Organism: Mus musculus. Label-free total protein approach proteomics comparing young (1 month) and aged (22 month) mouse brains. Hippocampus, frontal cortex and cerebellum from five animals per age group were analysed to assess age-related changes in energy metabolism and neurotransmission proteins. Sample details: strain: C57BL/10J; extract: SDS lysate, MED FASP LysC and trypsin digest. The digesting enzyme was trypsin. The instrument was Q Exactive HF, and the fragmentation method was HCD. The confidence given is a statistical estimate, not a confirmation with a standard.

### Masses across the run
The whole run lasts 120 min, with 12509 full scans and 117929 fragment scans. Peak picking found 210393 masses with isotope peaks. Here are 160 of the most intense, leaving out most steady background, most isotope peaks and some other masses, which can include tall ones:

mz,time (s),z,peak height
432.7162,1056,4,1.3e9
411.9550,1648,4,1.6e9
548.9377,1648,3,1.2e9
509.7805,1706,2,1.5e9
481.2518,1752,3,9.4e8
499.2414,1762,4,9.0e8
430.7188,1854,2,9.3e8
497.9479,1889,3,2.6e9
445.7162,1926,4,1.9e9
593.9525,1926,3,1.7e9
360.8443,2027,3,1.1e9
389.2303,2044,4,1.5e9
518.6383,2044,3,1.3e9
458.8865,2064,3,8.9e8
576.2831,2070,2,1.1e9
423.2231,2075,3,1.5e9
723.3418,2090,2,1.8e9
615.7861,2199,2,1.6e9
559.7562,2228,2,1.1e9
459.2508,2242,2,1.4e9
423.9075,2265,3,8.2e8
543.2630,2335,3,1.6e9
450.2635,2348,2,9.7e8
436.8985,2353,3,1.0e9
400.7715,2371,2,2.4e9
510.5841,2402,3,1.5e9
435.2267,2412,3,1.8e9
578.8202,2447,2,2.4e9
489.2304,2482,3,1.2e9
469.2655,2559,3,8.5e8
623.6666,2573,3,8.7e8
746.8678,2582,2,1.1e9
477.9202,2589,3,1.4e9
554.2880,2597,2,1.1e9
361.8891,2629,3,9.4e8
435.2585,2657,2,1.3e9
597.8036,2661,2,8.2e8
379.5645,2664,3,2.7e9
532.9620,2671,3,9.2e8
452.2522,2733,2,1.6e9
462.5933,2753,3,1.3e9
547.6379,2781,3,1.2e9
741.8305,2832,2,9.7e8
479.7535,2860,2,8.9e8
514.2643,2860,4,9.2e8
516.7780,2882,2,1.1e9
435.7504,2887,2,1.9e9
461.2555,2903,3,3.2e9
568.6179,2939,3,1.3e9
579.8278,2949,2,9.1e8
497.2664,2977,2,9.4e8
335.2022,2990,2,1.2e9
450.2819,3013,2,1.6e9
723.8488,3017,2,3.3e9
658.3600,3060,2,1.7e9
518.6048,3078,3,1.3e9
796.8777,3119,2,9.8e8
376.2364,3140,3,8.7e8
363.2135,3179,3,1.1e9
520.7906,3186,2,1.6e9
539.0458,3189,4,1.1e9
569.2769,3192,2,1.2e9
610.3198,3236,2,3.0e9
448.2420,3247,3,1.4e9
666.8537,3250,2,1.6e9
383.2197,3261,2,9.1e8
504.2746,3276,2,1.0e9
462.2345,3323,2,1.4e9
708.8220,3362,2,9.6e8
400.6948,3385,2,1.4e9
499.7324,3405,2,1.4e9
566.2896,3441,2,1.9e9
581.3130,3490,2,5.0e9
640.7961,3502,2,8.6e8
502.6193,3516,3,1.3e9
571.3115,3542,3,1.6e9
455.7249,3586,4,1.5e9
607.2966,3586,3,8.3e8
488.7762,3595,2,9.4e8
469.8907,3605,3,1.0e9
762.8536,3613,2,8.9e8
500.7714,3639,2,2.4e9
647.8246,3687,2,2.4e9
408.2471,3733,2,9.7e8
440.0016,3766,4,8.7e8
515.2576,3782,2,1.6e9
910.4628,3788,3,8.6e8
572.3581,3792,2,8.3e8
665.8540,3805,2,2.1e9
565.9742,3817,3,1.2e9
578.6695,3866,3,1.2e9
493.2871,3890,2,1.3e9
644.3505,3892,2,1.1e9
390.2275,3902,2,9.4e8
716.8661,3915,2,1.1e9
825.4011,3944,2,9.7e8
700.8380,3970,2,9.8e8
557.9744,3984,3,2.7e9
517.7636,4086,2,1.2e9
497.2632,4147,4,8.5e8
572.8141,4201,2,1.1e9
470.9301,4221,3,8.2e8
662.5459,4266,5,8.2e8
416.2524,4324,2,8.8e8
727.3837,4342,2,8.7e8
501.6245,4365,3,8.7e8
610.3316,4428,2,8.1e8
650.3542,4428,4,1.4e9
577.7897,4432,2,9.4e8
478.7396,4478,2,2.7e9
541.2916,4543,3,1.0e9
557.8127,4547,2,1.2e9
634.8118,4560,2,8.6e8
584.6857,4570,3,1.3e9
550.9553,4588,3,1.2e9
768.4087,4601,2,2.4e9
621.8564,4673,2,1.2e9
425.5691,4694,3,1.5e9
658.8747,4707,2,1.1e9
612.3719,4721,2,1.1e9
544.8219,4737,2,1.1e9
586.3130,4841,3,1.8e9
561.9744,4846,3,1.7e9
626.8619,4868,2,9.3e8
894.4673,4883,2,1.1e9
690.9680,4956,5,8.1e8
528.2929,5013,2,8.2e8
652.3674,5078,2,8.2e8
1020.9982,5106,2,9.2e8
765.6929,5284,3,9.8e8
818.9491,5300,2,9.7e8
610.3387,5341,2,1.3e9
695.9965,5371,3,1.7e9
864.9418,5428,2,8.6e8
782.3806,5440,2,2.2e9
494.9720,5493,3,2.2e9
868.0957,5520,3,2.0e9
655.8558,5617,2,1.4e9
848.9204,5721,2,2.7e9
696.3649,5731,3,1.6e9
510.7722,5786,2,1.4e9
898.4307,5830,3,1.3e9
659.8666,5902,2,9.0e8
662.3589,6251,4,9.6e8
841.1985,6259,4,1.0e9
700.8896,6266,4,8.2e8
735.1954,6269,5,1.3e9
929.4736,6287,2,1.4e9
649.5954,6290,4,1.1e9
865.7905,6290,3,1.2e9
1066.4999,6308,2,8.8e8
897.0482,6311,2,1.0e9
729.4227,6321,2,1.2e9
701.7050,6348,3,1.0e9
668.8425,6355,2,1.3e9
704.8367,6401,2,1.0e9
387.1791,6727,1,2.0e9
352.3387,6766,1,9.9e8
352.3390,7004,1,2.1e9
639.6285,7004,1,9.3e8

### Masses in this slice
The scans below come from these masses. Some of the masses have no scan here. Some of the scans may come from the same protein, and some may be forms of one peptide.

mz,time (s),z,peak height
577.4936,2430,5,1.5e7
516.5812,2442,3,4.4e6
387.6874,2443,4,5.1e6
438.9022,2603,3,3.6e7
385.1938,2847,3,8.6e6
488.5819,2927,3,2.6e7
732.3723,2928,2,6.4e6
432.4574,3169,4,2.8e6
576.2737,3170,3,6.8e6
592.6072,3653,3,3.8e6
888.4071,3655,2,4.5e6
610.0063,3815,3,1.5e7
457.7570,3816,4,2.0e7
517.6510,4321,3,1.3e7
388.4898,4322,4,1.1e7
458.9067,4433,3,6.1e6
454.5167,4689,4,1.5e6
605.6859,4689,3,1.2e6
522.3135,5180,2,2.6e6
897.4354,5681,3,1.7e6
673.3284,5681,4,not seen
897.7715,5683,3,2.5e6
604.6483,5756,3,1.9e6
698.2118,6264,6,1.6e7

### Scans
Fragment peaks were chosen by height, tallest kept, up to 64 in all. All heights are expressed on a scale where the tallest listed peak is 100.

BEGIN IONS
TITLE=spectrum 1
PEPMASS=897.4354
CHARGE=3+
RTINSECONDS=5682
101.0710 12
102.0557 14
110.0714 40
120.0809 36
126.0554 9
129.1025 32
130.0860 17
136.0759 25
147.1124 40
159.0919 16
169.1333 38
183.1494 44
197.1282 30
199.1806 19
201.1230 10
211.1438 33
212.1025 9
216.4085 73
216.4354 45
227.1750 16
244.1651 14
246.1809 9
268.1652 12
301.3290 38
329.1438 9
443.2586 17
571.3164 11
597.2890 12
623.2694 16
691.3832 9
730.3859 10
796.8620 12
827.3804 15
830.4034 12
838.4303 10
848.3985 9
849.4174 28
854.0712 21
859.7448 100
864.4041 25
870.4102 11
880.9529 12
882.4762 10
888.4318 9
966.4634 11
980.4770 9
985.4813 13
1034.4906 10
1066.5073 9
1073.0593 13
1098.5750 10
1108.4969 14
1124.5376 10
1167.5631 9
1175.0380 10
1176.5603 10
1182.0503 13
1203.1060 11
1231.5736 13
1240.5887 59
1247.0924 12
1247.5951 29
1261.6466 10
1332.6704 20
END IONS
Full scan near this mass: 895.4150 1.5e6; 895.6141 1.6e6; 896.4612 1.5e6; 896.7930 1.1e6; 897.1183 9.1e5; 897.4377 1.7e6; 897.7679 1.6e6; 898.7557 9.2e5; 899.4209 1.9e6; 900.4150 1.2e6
Possible peptides:
- IPPDCTTELNHHAYLFLQSTFDK	90%
From: Mitochondrial Rho GTPase 1 (Rhot1, Q8BG51)
Peaks accounted for: 147.1124: y1 | 597.2890: y5 | 838.4303: y7 | 1098.5750: y9 | 1261.6466: y10 | 1332.6704: y11 | 1240.5887: y21++ | 859.7448: y22+++ | 211.1438: b2 | 796.8620: b14++ | 129.1025: y1-H2O | 130.0860: y1-NH3 | 1231.5736: y21-H2O++ | 183.1494: a2 | 101.0710: immonium Q | 102.0557: immonium E | 110.0714: immonium H | 120.0809: immonium F | 136.0759: immonium Y

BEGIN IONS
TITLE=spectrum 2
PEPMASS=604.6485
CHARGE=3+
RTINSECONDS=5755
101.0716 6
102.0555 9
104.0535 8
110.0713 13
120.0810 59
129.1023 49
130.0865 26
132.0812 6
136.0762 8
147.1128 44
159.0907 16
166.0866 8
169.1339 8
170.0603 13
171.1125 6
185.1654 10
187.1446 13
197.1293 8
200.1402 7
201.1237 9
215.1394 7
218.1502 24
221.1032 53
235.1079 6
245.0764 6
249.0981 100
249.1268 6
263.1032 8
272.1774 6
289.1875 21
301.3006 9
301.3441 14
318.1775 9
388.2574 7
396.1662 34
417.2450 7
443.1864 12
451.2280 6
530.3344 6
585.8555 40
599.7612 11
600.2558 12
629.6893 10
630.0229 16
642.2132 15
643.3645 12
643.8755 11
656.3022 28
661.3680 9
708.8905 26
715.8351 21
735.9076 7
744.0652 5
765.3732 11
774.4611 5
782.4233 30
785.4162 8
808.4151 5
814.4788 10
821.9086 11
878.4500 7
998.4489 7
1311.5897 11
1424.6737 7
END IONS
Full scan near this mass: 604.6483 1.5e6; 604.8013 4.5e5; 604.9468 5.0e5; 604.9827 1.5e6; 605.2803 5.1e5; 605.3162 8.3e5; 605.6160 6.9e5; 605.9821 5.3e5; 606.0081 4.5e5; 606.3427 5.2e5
Possible peptides:
- (pyro)-QHFMDSRIPCLIVAAK	99%
From: Mitochondrial Rho GTPase 1 (Rhot1, Q8BG51)
Peaks accounted for: 147.1128: y1 | 218.1502: y2 | 289.1875: y3 | 388.2574: y4 | 814.4788: y8 | 585.8555: y11++ | 643.3645: y12++ | 708.8905: y13++ | 782.4233: y14++ | 249.0981: b2 | 396.1662: b3 | 443.1864: b7++ | 998.4489: b8 | 599.7612: b10++ | 1311.5897: b11 | 656.3022: b11++ | 1424.6737: b12 | 129.1023: y1-H2O | 130.0865: y1-NH3 | 200.1402: y2-H2O | 201.1237: y2-NH3 | 221.1032: a2 | 171.1125: int(VA) | 101.0716: immonium Q | 104.0535: immonium M | 110.0713: immonium H | 120.0810: immonium F

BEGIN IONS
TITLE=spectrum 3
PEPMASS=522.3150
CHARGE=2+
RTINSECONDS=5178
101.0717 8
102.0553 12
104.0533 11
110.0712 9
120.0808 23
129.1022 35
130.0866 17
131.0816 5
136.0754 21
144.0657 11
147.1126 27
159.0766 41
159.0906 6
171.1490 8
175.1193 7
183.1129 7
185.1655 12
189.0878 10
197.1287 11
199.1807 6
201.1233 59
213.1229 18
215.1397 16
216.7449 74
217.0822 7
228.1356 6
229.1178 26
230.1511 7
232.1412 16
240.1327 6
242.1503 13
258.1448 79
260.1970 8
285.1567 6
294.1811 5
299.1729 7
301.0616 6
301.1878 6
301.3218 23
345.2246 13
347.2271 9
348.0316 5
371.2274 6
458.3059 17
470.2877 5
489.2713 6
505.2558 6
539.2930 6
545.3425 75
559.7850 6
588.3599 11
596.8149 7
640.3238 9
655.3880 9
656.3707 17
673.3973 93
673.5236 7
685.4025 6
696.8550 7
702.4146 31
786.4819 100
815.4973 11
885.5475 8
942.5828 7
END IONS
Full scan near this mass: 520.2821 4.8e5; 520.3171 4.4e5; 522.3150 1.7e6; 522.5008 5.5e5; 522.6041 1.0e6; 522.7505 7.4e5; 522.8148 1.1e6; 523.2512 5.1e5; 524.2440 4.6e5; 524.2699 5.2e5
Possible peptides:
- TGVLQSLLGR	99%
From: Mitochondrial Rho GTPase 1 (Rhot1, Q8BG51)
Peaks accounted for: 175.1193: y1 | 232.1412: y2 | 345.2246: y3 | 458.3059: y4 | 545.3425: y5 | 673.3973: y6 | 786.4819: y7 | 885.5475: y8 | 942.5828: y9 | 159.0766: b2 | 258.1448: b3 | 371.2274: b4 | 655.3880: y6-H2O | 656.3707: y6-NH3 | 240.1327: b3-H2O | 131.0816: a2 | 230.1511: a3 | 183.1129: int(SL-H2O) | 201.1233: int(SL) | 242.1503: int(LQ) | 101.0717: immonium Q

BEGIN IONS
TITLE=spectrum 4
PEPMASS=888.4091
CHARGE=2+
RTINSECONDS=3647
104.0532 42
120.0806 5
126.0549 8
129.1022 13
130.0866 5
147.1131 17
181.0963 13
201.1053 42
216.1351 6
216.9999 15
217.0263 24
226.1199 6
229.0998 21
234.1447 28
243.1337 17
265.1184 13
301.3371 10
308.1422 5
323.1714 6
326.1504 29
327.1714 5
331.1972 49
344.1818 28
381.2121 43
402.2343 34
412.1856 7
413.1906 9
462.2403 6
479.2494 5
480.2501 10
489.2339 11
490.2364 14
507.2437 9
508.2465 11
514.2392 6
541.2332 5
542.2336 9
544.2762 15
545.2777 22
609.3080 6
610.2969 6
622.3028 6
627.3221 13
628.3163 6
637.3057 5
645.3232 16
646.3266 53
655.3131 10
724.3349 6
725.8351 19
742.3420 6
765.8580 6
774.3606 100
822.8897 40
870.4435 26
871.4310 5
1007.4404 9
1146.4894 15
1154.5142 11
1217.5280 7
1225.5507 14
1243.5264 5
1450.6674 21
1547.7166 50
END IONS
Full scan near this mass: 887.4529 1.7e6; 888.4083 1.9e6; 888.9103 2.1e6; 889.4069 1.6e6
Possible peptides:
- MPPPQAFTCNTADAPSK	99%
From: Mitochondrial Rho GTPase 1 (Rhot1, Q8BG51)
Peaks accounted for: 147.1131: y1 | 234.1447: y2 | 331.1972: y3 | 402.2343: y4 | 1007.4404: y10 | 1154.5142: y11 | 1225.5507: y12 | 1450.6674: y14 | 725.8351: y14++ | 1547.7166: y15 | 774.3606: y15++ | 822.8897: y16++ | 229.0998: b2 | 326.1504: b3 | 622.3028: b6 | 129.1022: y1-H2O | 130.0866: y1-NH3 | 216.1351: y2-H2O | 308.1422: b3-H2O | 201.1053: a2 | 226.1199: int(PQ) | 323.1714: int(PPQ) | 104.0532: immonium M | 120.0806: immonium F

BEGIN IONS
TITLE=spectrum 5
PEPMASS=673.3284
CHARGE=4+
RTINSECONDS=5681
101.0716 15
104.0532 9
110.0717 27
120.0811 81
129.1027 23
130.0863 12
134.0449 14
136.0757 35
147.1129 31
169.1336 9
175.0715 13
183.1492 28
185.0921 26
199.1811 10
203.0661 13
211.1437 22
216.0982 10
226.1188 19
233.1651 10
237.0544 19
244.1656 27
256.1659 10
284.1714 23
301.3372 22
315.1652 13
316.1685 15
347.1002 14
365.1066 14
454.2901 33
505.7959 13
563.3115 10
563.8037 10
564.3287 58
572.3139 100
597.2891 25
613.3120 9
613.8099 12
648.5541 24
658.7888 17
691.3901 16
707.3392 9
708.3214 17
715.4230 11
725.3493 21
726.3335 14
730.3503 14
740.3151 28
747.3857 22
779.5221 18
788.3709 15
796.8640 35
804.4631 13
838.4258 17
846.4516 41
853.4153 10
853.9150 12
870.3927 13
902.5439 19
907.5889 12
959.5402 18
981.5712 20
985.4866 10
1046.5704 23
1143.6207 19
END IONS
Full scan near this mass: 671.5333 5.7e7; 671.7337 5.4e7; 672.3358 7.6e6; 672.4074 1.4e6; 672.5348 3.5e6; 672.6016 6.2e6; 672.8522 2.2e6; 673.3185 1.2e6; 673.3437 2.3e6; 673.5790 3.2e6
Same neutral mass as scan 1, at another charge and at about the same time. Shared peaks include scan 1's b2, b14++, y1, y5 and y7.
Possible peptides:
- IPPDCTTELNHHAYLFLQSTFDK	90%
From: Mitochondrial Rho GTPase 1 (Rhot1, Q8BG51)
Peaks accounted for: 147.1129: y1 | 597.2891: y5 | 725.3493: y6 | 838.4258: y7 | 985.4866: y8 | 211.1437: b2 | 796.8640: b14++ | 853.4153: b15++ | 129.1027: y1-H2O | 130.0863: y1-NH3 | 707.3392: y6-H2O | 708.3214: y6-NH3 | 183.1492: a2 | 101.0716: immonium Q | 110.0717: immonium H | 120.0811: immonium F | 136.0757: immonium Y | 853.9150: b15++ iso1

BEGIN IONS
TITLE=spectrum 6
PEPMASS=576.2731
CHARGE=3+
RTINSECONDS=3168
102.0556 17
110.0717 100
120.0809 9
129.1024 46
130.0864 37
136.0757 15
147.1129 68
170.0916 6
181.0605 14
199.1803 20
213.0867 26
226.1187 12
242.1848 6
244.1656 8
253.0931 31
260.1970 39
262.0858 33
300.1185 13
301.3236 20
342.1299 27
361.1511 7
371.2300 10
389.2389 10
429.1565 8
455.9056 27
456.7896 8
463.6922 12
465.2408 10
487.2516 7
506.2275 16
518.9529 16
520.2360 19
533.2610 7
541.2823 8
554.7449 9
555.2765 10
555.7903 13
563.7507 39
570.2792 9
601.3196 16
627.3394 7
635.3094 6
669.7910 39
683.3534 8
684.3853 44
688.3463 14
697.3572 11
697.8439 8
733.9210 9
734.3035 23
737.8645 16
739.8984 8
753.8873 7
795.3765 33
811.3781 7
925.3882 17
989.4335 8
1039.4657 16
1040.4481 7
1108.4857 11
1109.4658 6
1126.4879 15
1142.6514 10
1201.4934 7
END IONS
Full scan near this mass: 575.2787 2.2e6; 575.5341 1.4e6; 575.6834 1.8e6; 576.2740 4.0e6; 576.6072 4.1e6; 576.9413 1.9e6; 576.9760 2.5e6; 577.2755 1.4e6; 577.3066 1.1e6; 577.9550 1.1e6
Possible peptides:
- HDLDRDCALSPDELK	99%
From: Mitochondrial Rho GTPase 1 (Rhot1, Q8BG51)
Peaks accounted for: 147.1129: y1 | 260.1970: y2 | 389.2389: y3 | 601.3196: y5 | 688.3463: y6 | 737.8645: y13++ | 795.3765: y14++ | 253.0931: b2 | 463.6922: b8++ | 1039.4657: b9 | 520.2360: b9++ | 1126.4879: b10 | 563.7507: b10++ | 669.7910: b12++ | 129.1024: y1-H2O | 130.0864: y1-NH3 | 242.1848: y2-H2O | 371.2300: y3-H2O | 1108.4857: b10-H2O | 1109.4658: b10-NH3 | 554.7449: b10-H2O++ | 213.0867: int(PD) | 300.1185: int(SPD) | 342.1299: int(PDE) | 102.0556: immonium E | 110.0717: immonium H

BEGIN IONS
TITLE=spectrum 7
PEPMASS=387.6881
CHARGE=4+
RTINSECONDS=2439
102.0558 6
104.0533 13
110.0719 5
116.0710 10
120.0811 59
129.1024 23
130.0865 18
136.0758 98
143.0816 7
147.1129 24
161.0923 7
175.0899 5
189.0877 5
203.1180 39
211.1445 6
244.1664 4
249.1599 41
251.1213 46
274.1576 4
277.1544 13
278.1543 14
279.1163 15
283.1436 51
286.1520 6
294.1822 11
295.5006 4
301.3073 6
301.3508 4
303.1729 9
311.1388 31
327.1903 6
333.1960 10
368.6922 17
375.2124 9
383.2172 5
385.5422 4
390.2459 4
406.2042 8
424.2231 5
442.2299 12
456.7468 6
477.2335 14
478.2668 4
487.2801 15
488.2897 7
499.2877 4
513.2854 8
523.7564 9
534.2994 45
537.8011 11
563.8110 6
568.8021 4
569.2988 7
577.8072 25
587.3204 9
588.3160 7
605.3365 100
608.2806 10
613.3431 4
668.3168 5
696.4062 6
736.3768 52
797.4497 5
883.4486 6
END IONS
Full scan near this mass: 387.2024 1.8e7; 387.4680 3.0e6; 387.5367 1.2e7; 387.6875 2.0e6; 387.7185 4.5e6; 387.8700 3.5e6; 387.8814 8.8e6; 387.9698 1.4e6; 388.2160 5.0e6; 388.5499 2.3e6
Possible peptides:
- QEHSISPTDFCRK	90%
From: Mitochondrial Rho GTPase 1 (Rhot1, Q8BG51)
Peaks accounted for: 147.1129: y1 | 277.1544: y4++ | 668.3168: y5 | 477.2335: y8++ | 129.1024: y1-H2O | 130.0865: y1-NH3 | 102.0558: immonium E | 110.0719: immonium H | 120.0811: immonium F

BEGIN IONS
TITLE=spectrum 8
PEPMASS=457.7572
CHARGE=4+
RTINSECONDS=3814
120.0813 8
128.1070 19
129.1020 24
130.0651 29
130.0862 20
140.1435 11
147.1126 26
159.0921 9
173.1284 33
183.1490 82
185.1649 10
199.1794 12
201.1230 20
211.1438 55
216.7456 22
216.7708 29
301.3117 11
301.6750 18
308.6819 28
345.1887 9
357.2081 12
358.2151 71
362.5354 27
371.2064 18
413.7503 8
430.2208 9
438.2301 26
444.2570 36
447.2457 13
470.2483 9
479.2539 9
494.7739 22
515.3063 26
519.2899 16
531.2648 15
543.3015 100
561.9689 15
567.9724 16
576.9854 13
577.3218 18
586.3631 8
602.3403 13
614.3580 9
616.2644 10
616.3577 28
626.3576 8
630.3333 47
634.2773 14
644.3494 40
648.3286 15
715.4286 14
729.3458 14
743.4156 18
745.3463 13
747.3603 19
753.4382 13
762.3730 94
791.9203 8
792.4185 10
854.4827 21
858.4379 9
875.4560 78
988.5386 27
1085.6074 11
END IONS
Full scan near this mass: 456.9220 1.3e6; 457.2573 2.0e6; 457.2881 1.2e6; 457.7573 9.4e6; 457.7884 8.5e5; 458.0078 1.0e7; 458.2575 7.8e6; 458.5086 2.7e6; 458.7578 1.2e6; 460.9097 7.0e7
Possible peptides:
- VTSRWIPLINERTDK	99%
From: Mitochondrial Rho GTPase 1 (Rhot1, Q8BG51)
Peaks accounted for: 147.1126: y1 | 519.2899: y4 | 648.3286: y5 | 762.3730: y6 | 875.4560: y7 | 438.2301: y7++ | 988.5386: y8 | 494.7739: y8++ | 1085.6074: y9 | 543.3015: y9++ | 362.5354: y9+++ | 576.9854: y14+++ | 201.1230: b2 | 444.2570: b4 | 630.3333: b5 | 743.4156: b6 | 129.1020: y1-H2O | 130.0862: y1-NH3 | 745.3463: y6-NH3 | 858.4379: y7-NH3 | 173.1284: a2 | 602.3403: a5 | 715.4286: a6 | 183.1490: int(IP-CO) | 211.1438: int(IP) | 345.1887: int(TSR) | 430.2208: int(SRW) | 531.2648: int(TSRW) | 159.0921: immonium W | 577.3218: y14+++ iso1

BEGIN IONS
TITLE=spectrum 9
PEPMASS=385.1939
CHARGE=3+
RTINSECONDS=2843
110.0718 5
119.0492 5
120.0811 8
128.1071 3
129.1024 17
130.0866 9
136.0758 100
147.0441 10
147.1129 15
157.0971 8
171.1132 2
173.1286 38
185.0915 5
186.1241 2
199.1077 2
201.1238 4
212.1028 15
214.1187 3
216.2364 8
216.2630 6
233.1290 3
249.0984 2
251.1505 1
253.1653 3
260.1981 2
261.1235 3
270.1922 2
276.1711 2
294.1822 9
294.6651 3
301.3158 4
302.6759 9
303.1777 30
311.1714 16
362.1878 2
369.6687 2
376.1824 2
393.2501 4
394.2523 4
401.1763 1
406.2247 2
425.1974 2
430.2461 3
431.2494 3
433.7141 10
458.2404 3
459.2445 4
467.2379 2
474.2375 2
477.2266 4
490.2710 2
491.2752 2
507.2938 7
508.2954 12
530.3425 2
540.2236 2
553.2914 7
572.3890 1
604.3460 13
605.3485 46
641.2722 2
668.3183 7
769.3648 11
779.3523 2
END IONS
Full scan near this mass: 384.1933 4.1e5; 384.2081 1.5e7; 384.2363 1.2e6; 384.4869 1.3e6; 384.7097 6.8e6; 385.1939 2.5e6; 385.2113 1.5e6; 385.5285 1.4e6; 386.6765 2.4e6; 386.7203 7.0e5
Relative to scan 7, this peptide measures about 394.16 Da lighter. The peaks in common include scan 7's y1, y5 and y8++.
Possible peptides:
- SISPTDFCRK	99%
From: Mitochondrial Rho GTPase 1 (Rhot1, Q8BG51)
Peaks accounted for: 147.1129: y1 | 406.2247: y3 | 553.2914: y4 | 668.3183: y5 | 769.3648: y6 | 433.7141: y7++ | 477.2266: y8++ | 201.1238: b2 | 129.1024: y1-H2O | 130.0866: y1-NH3 | 376.1824: y6-H2O++ | 425.1974: y7-NH3++ | 173.1286: a2 | 120.0811: immonium F

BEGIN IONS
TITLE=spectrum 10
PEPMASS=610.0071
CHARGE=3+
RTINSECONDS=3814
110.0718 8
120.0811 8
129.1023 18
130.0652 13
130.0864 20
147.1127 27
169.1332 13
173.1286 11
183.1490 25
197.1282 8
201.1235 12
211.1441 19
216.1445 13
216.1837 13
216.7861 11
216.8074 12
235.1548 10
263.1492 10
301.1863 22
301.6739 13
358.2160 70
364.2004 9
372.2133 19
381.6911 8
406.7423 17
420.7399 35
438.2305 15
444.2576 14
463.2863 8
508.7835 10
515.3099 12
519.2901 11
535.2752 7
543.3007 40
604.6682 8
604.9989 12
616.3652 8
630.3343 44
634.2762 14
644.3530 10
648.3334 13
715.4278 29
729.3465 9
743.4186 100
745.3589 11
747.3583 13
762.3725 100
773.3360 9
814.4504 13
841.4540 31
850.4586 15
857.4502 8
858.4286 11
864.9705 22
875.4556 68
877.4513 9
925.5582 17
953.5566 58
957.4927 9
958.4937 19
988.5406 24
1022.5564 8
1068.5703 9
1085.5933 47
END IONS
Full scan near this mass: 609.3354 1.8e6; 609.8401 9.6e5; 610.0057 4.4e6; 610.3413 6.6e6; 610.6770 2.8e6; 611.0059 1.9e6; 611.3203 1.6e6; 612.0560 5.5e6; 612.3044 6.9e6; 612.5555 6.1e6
The same neutral mass as scan 8, at another charge and at about the same time. Shared peaks include that scan's y4, y5, y6, y7, y7++, y8, y9 and y9++.
Possible peptides:
- VTSRWIPLINERTDK	99%
From: Mitochondrial Rho GTPase 1 (Rhot1, Q8BG51)
Peaks accounted for: 147.1127: y1 | 519.2901: y4 | 648.3334: y5 | 762.3725: y6 | 381.6911: y6++ | 875.4556: y7 | 438.2305: y7++ | 988.5406: y8 | 1085.5933: y9 | 543.3007: y9++ | 814.4504: y13++ | 864.9705: y14++ | 201.1235: b2 | 444.2576: b4 | 630.3343: b5 | 743.4186: b6 | 372.2133: b6++ | 420.7399: b7++ | 953.5566: b8 | 841.4540: b14++ | 129.1023: y1-H2O | 130.0864: y1-NH3 | 857.4502: y7-H2O | 858.4286: y7-NH3 | 1068.5703: y9-NH3 | 173.1286: a2 | 715.4278: a6 | 925.5582: a8 | 183.1490: int(IP-CO) | 211.1441: int(IP)

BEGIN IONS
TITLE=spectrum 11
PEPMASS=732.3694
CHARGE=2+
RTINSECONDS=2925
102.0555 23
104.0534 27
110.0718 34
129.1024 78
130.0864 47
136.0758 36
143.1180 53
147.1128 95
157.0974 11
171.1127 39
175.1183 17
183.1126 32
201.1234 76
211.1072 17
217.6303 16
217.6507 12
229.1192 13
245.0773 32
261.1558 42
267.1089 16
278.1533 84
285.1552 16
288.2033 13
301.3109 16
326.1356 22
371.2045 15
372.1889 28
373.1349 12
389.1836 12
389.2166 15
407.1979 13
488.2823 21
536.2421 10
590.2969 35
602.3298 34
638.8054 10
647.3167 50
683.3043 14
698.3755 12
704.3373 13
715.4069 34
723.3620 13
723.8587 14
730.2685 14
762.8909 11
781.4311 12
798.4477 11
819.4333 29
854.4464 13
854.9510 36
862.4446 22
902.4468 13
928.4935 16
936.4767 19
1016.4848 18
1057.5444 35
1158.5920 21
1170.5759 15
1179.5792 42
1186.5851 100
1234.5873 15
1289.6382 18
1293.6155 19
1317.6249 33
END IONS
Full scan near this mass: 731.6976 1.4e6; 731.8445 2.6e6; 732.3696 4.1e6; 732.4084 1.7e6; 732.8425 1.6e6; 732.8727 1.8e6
Possible peptides:
- AVNPSRGVFEEMK	99%
From: Disintegrin and metalloproteinase domain-containing protein 23 (Adam23, Q9R1V7)
Peaks accounted for: 147.1128: y1 | 278.1533: y2 | 407.1979: y3 | 536.2421: y4 | 683.3043: y5 | 1179.5792: y10 | 590.2969: y10++ | 1293.6155: y11 | 647.3167: y11++ | 171.1127: b2 | 285.1552: b3 | 781.4311: b8 | 928.4935: b9 | 1057.5444: b10 | 1186.5851: b11 | 1317.6249: b12 | 129.1024: y1-H2O | 130.0864: y1-NH3 | 389.1836: y3-H2O | 638.8054: y11-NH3++ | 143.1180: a2 | 1158.5920: a11 | 1289.6382: a12 | 723.3620: precursor-H2O++ | 723.8587: precursor-NH3++ | 157.0974: int(GV) | 102.0555: immonium E | 104.0534: immonium M
Probably co-isolated: EVDEQM(ox)LNVQNK, 2+, precursor 731.84. Ions: 229.1192: b2 | 261.1558: y2 | 389.2166: y3 | 488.2823: y4 | 602.3298: y5 | 715.4069: y6 | 862.4446: y7

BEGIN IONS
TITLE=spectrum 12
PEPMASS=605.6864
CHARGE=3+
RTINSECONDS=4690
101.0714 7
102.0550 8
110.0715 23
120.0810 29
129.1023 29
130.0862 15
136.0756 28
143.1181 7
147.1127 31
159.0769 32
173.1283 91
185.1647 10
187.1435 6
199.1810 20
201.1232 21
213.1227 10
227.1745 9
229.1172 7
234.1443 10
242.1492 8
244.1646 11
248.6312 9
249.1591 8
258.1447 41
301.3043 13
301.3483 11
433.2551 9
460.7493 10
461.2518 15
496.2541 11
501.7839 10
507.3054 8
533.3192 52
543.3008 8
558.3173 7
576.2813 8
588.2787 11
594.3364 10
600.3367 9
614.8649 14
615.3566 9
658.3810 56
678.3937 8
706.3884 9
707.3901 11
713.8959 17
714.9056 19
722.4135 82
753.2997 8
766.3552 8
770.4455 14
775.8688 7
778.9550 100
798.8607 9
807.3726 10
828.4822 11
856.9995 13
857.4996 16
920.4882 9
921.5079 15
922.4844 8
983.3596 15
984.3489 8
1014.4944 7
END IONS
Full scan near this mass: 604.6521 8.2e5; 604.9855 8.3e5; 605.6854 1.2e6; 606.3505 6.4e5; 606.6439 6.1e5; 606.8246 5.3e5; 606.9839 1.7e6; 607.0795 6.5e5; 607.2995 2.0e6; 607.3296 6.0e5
Possible peptides:
- TGVLQSLLGRNLMRQK at M+1	99%
From: Mitochondrial Rho GTPase 1 (Rhot1, Q8BG51)
Peaks accounted for: 147.1127: y1 | 501.7839: y8++ | 558.3173: y9++ | 614.8649: y10++ | 658.3810: y11++ | 722.4135: y12++ | 778.9550: y13++ | 828.4822: y14++ | 856.9995: y15++ | 159.0769: b2 | 258.1447: b3 | 770.4455: b14++ | 129.1023: y1-H2O | 130.0862: y1-NH3 | 713.8959: y12-NH3++ | 101.0714: immonium Q | 857.4996: y15++ iso1

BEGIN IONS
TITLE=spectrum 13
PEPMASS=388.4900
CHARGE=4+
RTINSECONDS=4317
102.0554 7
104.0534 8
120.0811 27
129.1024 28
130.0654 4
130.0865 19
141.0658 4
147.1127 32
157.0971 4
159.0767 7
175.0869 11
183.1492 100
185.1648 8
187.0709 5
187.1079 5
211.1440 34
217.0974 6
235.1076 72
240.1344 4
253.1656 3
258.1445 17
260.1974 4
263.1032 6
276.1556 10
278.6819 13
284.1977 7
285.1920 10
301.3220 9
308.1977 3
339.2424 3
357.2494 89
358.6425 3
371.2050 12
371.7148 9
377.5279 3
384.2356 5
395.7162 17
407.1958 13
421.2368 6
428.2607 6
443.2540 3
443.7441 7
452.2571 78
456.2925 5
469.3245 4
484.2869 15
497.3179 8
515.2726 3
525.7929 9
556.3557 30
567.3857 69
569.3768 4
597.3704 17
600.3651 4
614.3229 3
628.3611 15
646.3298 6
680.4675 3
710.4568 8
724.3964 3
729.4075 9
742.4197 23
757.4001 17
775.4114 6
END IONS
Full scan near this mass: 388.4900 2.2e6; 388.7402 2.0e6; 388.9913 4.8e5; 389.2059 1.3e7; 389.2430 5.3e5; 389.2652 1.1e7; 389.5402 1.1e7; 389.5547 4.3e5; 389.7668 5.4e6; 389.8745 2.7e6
Possible peptides:
- DVRILLVGEPRVGK	99%
From: Mitochondrial Rho GTPase 1 (Rhot1, Q8BG51)
Peaks accounted for: 147.1127: y1 | 556.3557: y5 | 278.6819: y5++ | 742.4197: y7 | 371.7148: y7++ | 371.2050: b3 | 484.2869: b4 | 597.3704: b5 | 710.4568: b6 | 129.1024: y1-H2O | 130.0865: y1-NH3 | 285.1920: y3-H2O | 187.1079: a2 | 456.2925: a4 | 569.3768: a5 | 384.2356: precursor-NH3++++ | 102.0554: immonium E

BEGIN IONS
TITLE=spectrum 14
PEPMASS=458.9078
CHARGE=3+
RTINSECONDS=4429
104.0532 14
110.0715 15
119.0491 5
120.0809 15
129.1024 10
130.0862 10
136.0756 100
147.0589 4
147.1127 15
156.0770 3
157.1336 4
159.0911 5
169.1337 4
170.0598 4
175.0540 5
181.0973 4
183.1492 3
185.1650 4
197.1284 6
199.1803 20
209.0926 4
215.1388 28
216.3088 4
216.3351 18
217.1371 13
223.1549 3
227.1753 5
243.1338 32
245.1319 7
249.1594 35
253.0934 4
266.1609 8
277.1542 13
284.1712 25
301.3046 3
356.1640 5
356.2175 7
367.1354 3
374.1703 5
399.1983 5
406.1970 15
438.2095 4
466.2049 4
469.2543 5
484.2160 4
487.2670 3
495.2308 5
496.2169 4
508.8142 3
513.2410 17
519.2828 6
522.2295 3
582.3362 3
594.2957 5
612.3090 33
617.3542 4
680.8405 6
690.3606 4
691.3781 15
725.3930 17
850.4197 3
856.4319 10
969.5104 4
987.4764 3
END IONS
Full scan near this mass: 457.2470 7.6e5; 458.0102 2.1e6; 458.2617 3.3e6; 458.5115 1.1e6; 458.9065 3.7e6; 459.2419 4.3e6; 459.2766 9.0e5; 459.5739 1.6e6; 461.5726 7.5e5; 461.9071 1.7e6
Possible peptides:
- YLELMIVNDHK	99%
From: Disintegrin and metalloproteinase domain-containing protein 23 (Adam23, Q9R1V7)
Peaks accounted for: 147.1127: y1 | 284.1712: y2 | 399.1983: y3 | 513.2410: y4 | 612.3090: y5 | 725.3930: y6 | 856.4319: y7 | 969.5104: y8 | 277.1542: b2 | 406.1970: b3 | 519.2828: b4 | 129.1024: y1-H2O | 130.0862: y1-NH3 | 266.1609: y2-H2O | 495.2308: y4-H2O | 496.2169: y4-NH3 | 594.2957: y5-H2O | 249.1594: a2 | 215.1388: int(LE-CO) | 217.1371: int(LM-CO) | 243.1338: int(LE) | 245.1319: int(LM) | 253.0934: int(DH) | 356.2175: int(LEL) | 367.1354: int(NDH) | 466.2049: int(VNDH) | 104.0532: immonium M | 110.0715: immonium H | 136.0756: immonium Y

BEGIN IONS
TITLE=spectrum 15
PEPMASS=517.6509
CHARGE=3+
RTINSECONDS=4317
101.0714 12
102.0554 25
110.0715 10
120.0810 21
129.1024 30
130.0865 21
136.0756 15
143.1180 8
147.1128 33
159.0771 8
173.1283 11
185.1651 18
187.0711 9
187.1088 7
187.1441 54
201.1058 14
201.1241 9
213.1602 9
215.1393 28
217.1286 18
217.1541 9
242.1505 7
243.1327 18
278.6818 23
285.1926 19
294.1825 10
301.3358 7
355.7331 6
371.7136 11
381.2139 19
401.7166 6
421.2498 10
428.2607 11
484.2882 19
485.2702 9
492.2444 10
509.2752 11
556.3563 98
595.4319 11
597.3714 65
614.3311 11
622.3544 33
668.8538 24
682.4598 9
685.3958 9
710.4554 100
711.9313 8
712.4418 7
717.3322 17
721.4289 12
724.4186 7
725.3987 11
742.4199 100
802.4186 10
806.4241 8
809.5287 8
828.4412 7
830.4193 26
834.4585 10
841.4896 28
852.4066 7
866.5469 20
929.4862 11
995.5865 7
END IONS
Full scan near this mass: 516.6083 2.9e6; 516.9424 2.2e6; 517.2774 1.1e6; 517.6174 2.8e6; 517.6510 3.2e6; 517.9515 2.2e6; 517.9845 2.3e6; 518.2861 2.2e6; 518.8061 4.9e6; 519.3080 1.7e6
Same neutral mass as scan 13, at another charge and at about the same time. The peaks in common include scan 13's b4, b5, b6, y1, y5, y5++, y7 and y7++.
Possible peptides:
- DVRILLVGEPRVGK	99%
From: Mitochondrial Rho GTPase 1 (Rhot1, Q8BG51)
Peaks accounted for: 147.1128: y1 | 556.3563: y5 | 278.6818: y5++ | 685.3958: y6 | 742.4199: y7 | 371.7136: y7++ | 841.4896: y8 | 421.2498: y8++ | 484.2882: b4 | 597.3714: b5 | 710.4554: b6 | 355.7331: b6++ | 809.5287: b7 | 866.5469: b8 | 995.5865: b9 | 129.1024: y1-H2O | 130.0865: y1-NH3 | 285.1926: y3-H2O | 725.3987: y7-NH3 | 187.1088: a2 | 682.4598: a6 | 159.0771: int(GE-CO) | 185.1651: int(LV-CO) | 187.0711: int(GE) | 213.1602: int(LV) | 102.0554: immonium E
Probably co-isolated: TLQRDCLVLQSFK, 3+, precursor 517.62. Ions: 215.1393: b2 | 294.1825: y2 | 381.2139: y3 | 509.2752: y4 | 622.3544: y5 | 717.3322: b6 | 721.4289: y6 | 830.4193: b7 | 929.4862: b8

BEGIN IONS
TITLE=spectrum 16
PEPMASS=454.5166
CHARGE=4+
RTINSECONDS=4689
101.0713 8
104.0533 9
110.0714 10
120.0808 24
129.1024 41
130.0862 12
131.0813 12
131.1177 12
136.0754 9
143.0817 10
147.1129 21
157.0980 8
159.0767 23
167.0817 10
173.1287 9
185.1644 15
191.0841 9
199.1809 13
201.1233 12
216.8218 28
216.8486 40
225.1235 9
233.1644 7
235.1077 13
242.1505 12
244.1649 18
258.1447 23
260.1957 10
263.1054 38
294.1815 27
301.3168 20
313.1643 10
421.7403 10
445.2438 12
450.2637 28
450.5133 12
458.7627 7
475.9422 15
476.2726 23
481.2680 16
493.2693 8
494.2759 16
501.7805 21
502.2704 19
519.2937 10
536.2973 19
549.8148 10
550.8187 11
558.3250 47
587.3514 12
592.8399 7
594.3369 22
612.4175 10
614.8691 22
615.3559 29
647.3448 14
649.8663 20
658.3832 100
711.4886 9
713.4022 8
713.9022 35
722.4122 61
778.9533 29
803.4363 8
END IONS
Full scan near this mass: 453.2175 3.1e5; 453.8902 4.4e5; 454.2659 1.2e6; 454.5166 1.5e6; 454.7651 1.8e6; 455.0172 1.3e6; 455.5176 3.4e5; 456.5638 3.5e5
Possible peptides:
- TGVLQSLLGRNLMRQK at M+1	99%
From: Mitochondrial Rho GTPase 1 (Rhot1, Q8BG51)
Peaks accounted for: 147.1129: y1 | 501.7805: y8++ | 558.3250: y9++ | 614.8691: y10++ | 658.3832: y11++ | 722.4122: y12++ | 778.9533: y13++ | 159.0767: b2 | 258.1447: b3 | 129.1024: y1-H2O | 130.0862: y1-NH3 | 493.2693: y8-NH3++ | 549.8148: y9-NH3++ | 649.8663: y11-NH3++ | 713.4022: y12-H2O++ | 713.9022: y12-NH3++ | 131.0813: a2 | 157.0980: int(GV) | 173.1287: int(SL-CO) | 201.1233: int(SL) | 242.1505: int(LQ) | 101.0713: immonium Q | 104.0533: immonium M

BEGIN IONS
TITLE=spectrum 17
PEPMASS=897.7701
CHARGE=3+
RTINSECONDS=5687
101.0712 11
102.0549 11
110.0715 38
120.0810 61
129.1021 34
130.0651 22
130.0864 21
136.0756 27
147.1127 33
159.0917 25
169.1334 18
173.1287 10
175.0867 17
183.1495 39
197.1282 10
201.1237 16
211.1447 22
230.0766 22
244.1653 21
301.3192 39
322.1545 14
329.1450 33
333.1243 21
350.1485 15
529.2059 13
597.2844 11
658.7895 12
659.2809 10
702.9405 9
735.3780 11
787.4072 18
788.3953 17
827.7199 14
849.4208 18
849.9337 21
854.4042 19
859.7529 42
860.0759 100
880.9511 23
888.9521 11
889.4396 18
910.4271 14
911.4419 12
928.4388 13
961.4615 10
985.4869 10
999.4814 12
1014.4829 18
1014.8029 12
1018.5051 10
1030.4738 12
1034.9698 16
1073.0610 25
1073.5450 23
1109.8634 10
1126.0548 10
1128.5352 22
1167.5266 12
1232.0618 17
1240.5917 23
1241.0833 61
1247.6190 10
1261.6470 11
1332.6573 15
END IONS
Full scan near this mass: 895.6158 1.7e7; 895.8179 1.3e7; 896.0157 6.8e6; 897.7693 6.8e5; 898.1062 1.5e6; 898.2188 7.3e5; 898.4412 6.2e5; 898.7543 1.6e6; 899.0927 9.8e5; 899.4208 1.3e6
Possible peptides:
- IPPDCTTELNHHAYLFLQSTFDK at M+1	80%
From: Mitochondrial Rho GTPase 1 (Rhot1, Q8BG51), if the peptide is right
Peaks accounted for: 147.1127: y1 | 597.2844: y5 | 985.4869: y8 | 1261.6470: y10 | 1332.6573: y11 | 735.3780: y12++ | 1240.5917: y21++ | 211.1447: b2 | 129.1021: y1-H2O | 130.0864: y1-NH3 | 1232.0618: y21-NH3++ | 183.1495: a2 | 101.0712: immonium Q | 102.0549: immonium E | 110.0715: immonium H | 120.0810: immonium F | 136.0756: immonium Y | 1241.0833: y21++ iso1

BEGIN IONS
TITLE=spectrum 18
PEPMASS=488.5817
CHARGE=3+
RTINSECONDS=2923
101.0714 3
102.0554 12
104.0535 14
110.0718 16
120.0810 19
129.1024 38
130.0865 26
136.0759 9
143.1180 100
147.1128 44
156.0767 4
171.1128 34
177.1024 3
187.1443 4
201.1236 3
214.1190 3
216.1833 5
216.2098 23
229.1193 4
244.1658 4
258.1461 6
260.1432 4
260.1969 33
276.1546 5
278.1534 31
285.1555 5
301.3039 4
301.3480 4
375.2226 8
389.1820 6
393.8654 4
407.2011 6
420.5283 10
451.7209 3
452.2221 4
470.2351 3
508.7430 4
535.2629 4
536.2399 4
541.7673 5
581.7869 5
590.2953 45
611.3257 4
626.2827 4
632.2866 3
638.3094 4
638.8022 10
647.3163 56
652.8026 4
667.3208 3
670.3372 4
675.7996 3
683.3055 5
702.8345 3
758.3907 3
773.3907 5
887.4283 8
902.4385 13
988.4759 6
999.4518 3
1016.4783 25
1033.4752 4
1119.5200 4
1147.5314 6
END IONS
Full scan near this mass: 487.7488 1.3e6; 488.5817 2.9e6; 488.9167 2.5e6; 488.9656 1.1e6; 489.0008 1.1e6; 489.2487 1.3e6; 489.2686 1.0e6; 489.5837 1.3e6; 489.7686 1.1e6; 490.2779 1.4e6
Same neutral mass as scan 11, in a different charge state and at about the same time. Shared peaks include scan 11's b2, b3, y1, y2, y4, y5, y10++ and y11++.
Possible peptides:
- AVNPSRGVFEEMK	99%
From: Disintegrin and metalloproteinase domain-containing protein 23 (Adam23, Q9R1V7)
Peaks accounted for: 147.1128: y1 | 278.1534: y2 | 536.2399: y4 | 683.3055: y5 | 541.7673: y9++ | 590.2953: y10++ | 393.8654: y10+++ | 647.3163: y11++ | 171.1128: b2 | 285.1555: b3 | 129.1024: y1-H2O | 130.0865: y1-NH3 | 260.1432: y2-H2O | 389.1820: y3-H2O | 581.7869: y10-NH3++ | 638.3094: y11-H2O++ | 638.8022: y11-NH3++ | 143.1180: a2 | 214.1190: int(VN) | 102.0554: immonium E | 104.0535: immonium M | 120.0810: immonium F

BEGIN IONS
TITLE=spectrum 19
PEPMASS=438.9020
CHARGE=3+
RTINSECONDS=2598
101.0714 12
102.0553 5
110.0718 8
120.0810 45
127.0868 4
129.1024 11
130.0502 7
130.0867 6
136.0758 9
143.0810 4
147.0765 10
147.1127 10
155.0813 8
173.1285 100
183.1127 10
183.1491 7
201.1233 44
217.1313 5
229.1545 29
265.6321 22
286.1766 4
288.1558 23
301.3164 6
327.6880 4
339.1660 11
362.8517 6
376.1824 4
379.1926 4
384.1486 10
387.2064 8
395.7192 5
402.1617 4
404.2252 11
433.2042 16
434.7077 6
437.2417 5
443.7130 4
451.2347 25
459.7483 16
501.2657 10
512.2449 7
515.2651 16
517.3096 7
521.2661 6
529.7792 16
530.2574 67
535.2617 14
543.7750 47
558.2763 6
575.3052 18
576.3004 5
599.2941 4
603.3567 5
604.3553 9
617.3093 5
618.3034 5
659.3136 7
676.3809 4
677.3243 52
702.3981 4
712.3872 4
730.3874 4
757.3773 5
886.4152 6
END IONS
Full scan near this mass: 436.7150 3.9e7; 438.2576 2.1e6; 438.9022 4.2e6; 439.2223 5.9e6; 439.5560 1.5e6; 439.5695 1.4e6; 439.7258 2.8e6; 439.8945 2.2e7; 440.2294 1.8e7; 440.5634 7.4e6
Possible peptides:
- RRFDPTQQGPI	99%
From: Disintegrin and metalloproteinase domain-containing protein 23 (Adam23, Q9R1V7)
Peaks accounted for: 229.1545: y2 | 286.1766: y3 | 575.3052: b4 | 288.1558: b4++ | 387.2064: b6++ | 451.2347: b7++ | 515.2651: b8++ | 543.7750: b9++ | 558.2763: b4-NH3 | 535.2617: b9-NH3++ | 512.2449: int(PTQQG) | 101.0714: immonium Q | 120.0810: immonium F

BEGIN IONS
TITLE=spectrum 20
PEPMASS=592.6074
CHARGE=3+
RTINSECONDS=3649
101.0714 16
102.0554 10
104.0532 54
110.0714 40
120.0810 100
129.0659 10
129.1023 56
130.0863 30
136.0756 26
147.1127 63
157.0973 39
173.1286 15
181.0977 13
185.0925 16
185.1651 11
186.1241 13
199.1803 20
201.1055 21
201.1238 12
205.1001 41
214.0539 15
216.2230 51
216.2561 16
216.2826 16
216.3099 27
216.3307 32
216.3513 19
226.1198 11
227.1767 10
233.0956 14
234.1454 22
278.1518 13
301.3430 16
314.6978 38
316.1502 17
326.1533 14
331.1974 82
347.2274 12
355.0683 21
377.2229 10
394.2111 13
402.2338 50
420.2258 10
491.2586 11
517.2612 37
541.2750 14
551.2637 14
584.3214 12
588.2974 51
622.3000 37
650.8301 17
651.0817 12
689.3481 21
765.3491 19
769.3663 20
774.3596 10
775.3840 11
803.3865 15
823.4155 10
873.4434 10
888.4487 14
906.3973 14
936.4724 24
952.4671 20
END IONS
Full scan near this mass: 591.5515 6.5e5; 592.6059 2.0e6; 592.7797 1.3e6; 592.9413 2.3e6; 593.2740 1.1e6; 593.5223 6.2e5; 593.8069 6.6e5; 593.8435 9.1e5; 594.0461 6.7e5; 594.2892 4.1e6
The same neutral mass as scan 4, in a different charge state and at about the same time. Recurring here: scan 4's b3, b6, y1, y2, y3, y4 and y15++.
Possible peptides:
- MPPPQAFTCNTADAPSK	99%
From: Mitochondrial Rho GTPase 1 (Rhot1, Q8BG51)
Peaks accounted for: 147.1127: y1 | 234.1454: y2 | 331.1974: y3 | 402.2338: y4 | 517.2612: y5 | 588.2974: y6 | 689.3481: y7 | 803.3865: y8 | 906.3973: y9 | 774.3596: y15++ | 326.1533: b3 | 551.2637: b5 | 622.3000: b6 | 769.3663: b7 | 129.1023: y1-H2O | 130.0863: y1-NH3 | 157.0973: y3-H2O++ | 765.3491: y15-H2O++ | 201.1055: a2 | 185.0925: int(PS) | 226.1198: int(PQ) | 394.2111: int(PPQA) | 420.2258: int(PPPQ) | 491.2586: int(PPPQA) | 541.2750: int(PPQAF) | 101.0714: immonium Q | 104.0532: immonium M | 120.0810: immonium F

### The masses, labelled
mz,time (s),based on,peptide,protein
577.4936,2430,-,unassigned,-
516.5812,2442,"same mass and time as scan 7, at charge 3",QEHSISPTDFCRK,Rhot1
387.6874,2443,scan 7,QEHSISPTDFCRK,Rhot1
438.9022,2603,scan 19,RRFDPTQQGPI,Adam23
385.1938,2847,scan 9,SISPTDFCRK,Rhot1
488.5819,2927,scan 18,AVNPSRGVFEEMK,Adam23
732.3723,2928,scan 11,AVNPSRGVFEEMK,Adam23
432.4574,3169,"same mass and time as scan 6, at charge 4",HDLDRDCALSPDELK,Rhot1
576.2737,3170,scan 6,HDLDRDCALSPDELK,Rhot1
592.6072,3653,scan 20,MPPPQAFTCNTADAPSK,Rhot1
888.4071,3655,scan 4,MPPPQAFTCNTADAPSK,Rhot1
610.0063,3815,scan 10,VTSRWIPLINERTDK,Rhot1
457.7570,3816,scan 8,VTSRWIPLINERTDK,Rhot1
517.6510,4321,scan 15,DVRILLVGEPRVGK,Rhot1
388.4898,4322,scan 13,DVRILLVGEPRVGK,Rhot1
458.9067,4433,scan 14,YLELMIVNDHK,Adam23
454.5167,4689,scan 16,TGVLQSLLGRNLMRQK at M+1,Rhot1
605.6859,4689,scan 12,TGVLQSLLGRNLMRQK at M+1,Rhot1
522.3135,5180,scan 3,TGVLQSLLGR,Rhot1
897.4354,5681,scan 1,IPPDCTTELNHHAYLFLQSTFDK,Rhot1
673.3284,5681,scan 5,IPPDCTTELNHHAYLFLQSTFDK,Rhot1
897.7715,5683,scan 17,IPPDCTTELNHHAYLFLQSTFDK at M+1 (uncertain),"Rhot1, if the peptide is right"
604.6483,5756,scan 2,(pyro)-QHFMDSRIPCLIVAAK,Rhot1
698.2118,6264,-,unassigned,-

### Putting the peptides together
- Scans 1, 2, 3, 4, 5, 6, 7, 8, 9, 10, 12, 13, 15, 16 and 20: 10 peptides of Mitochondrial Rho GTPase 1 (Rhot1, Q8BG51). These scans cover residues 17-30, 106-120, 306-343, 445-460, 526-541, 549-561 and 564-580 of its 631 residues. Scan 17 may belong here too.
- Scans 11, 14, 18 and 19: 3 peptides of Disintegrin and metalloproteinase domain-containing protein 23 (Adam23, Q9R1V7). These scans cover residues 284-307 and 819-829 of its 829 residues.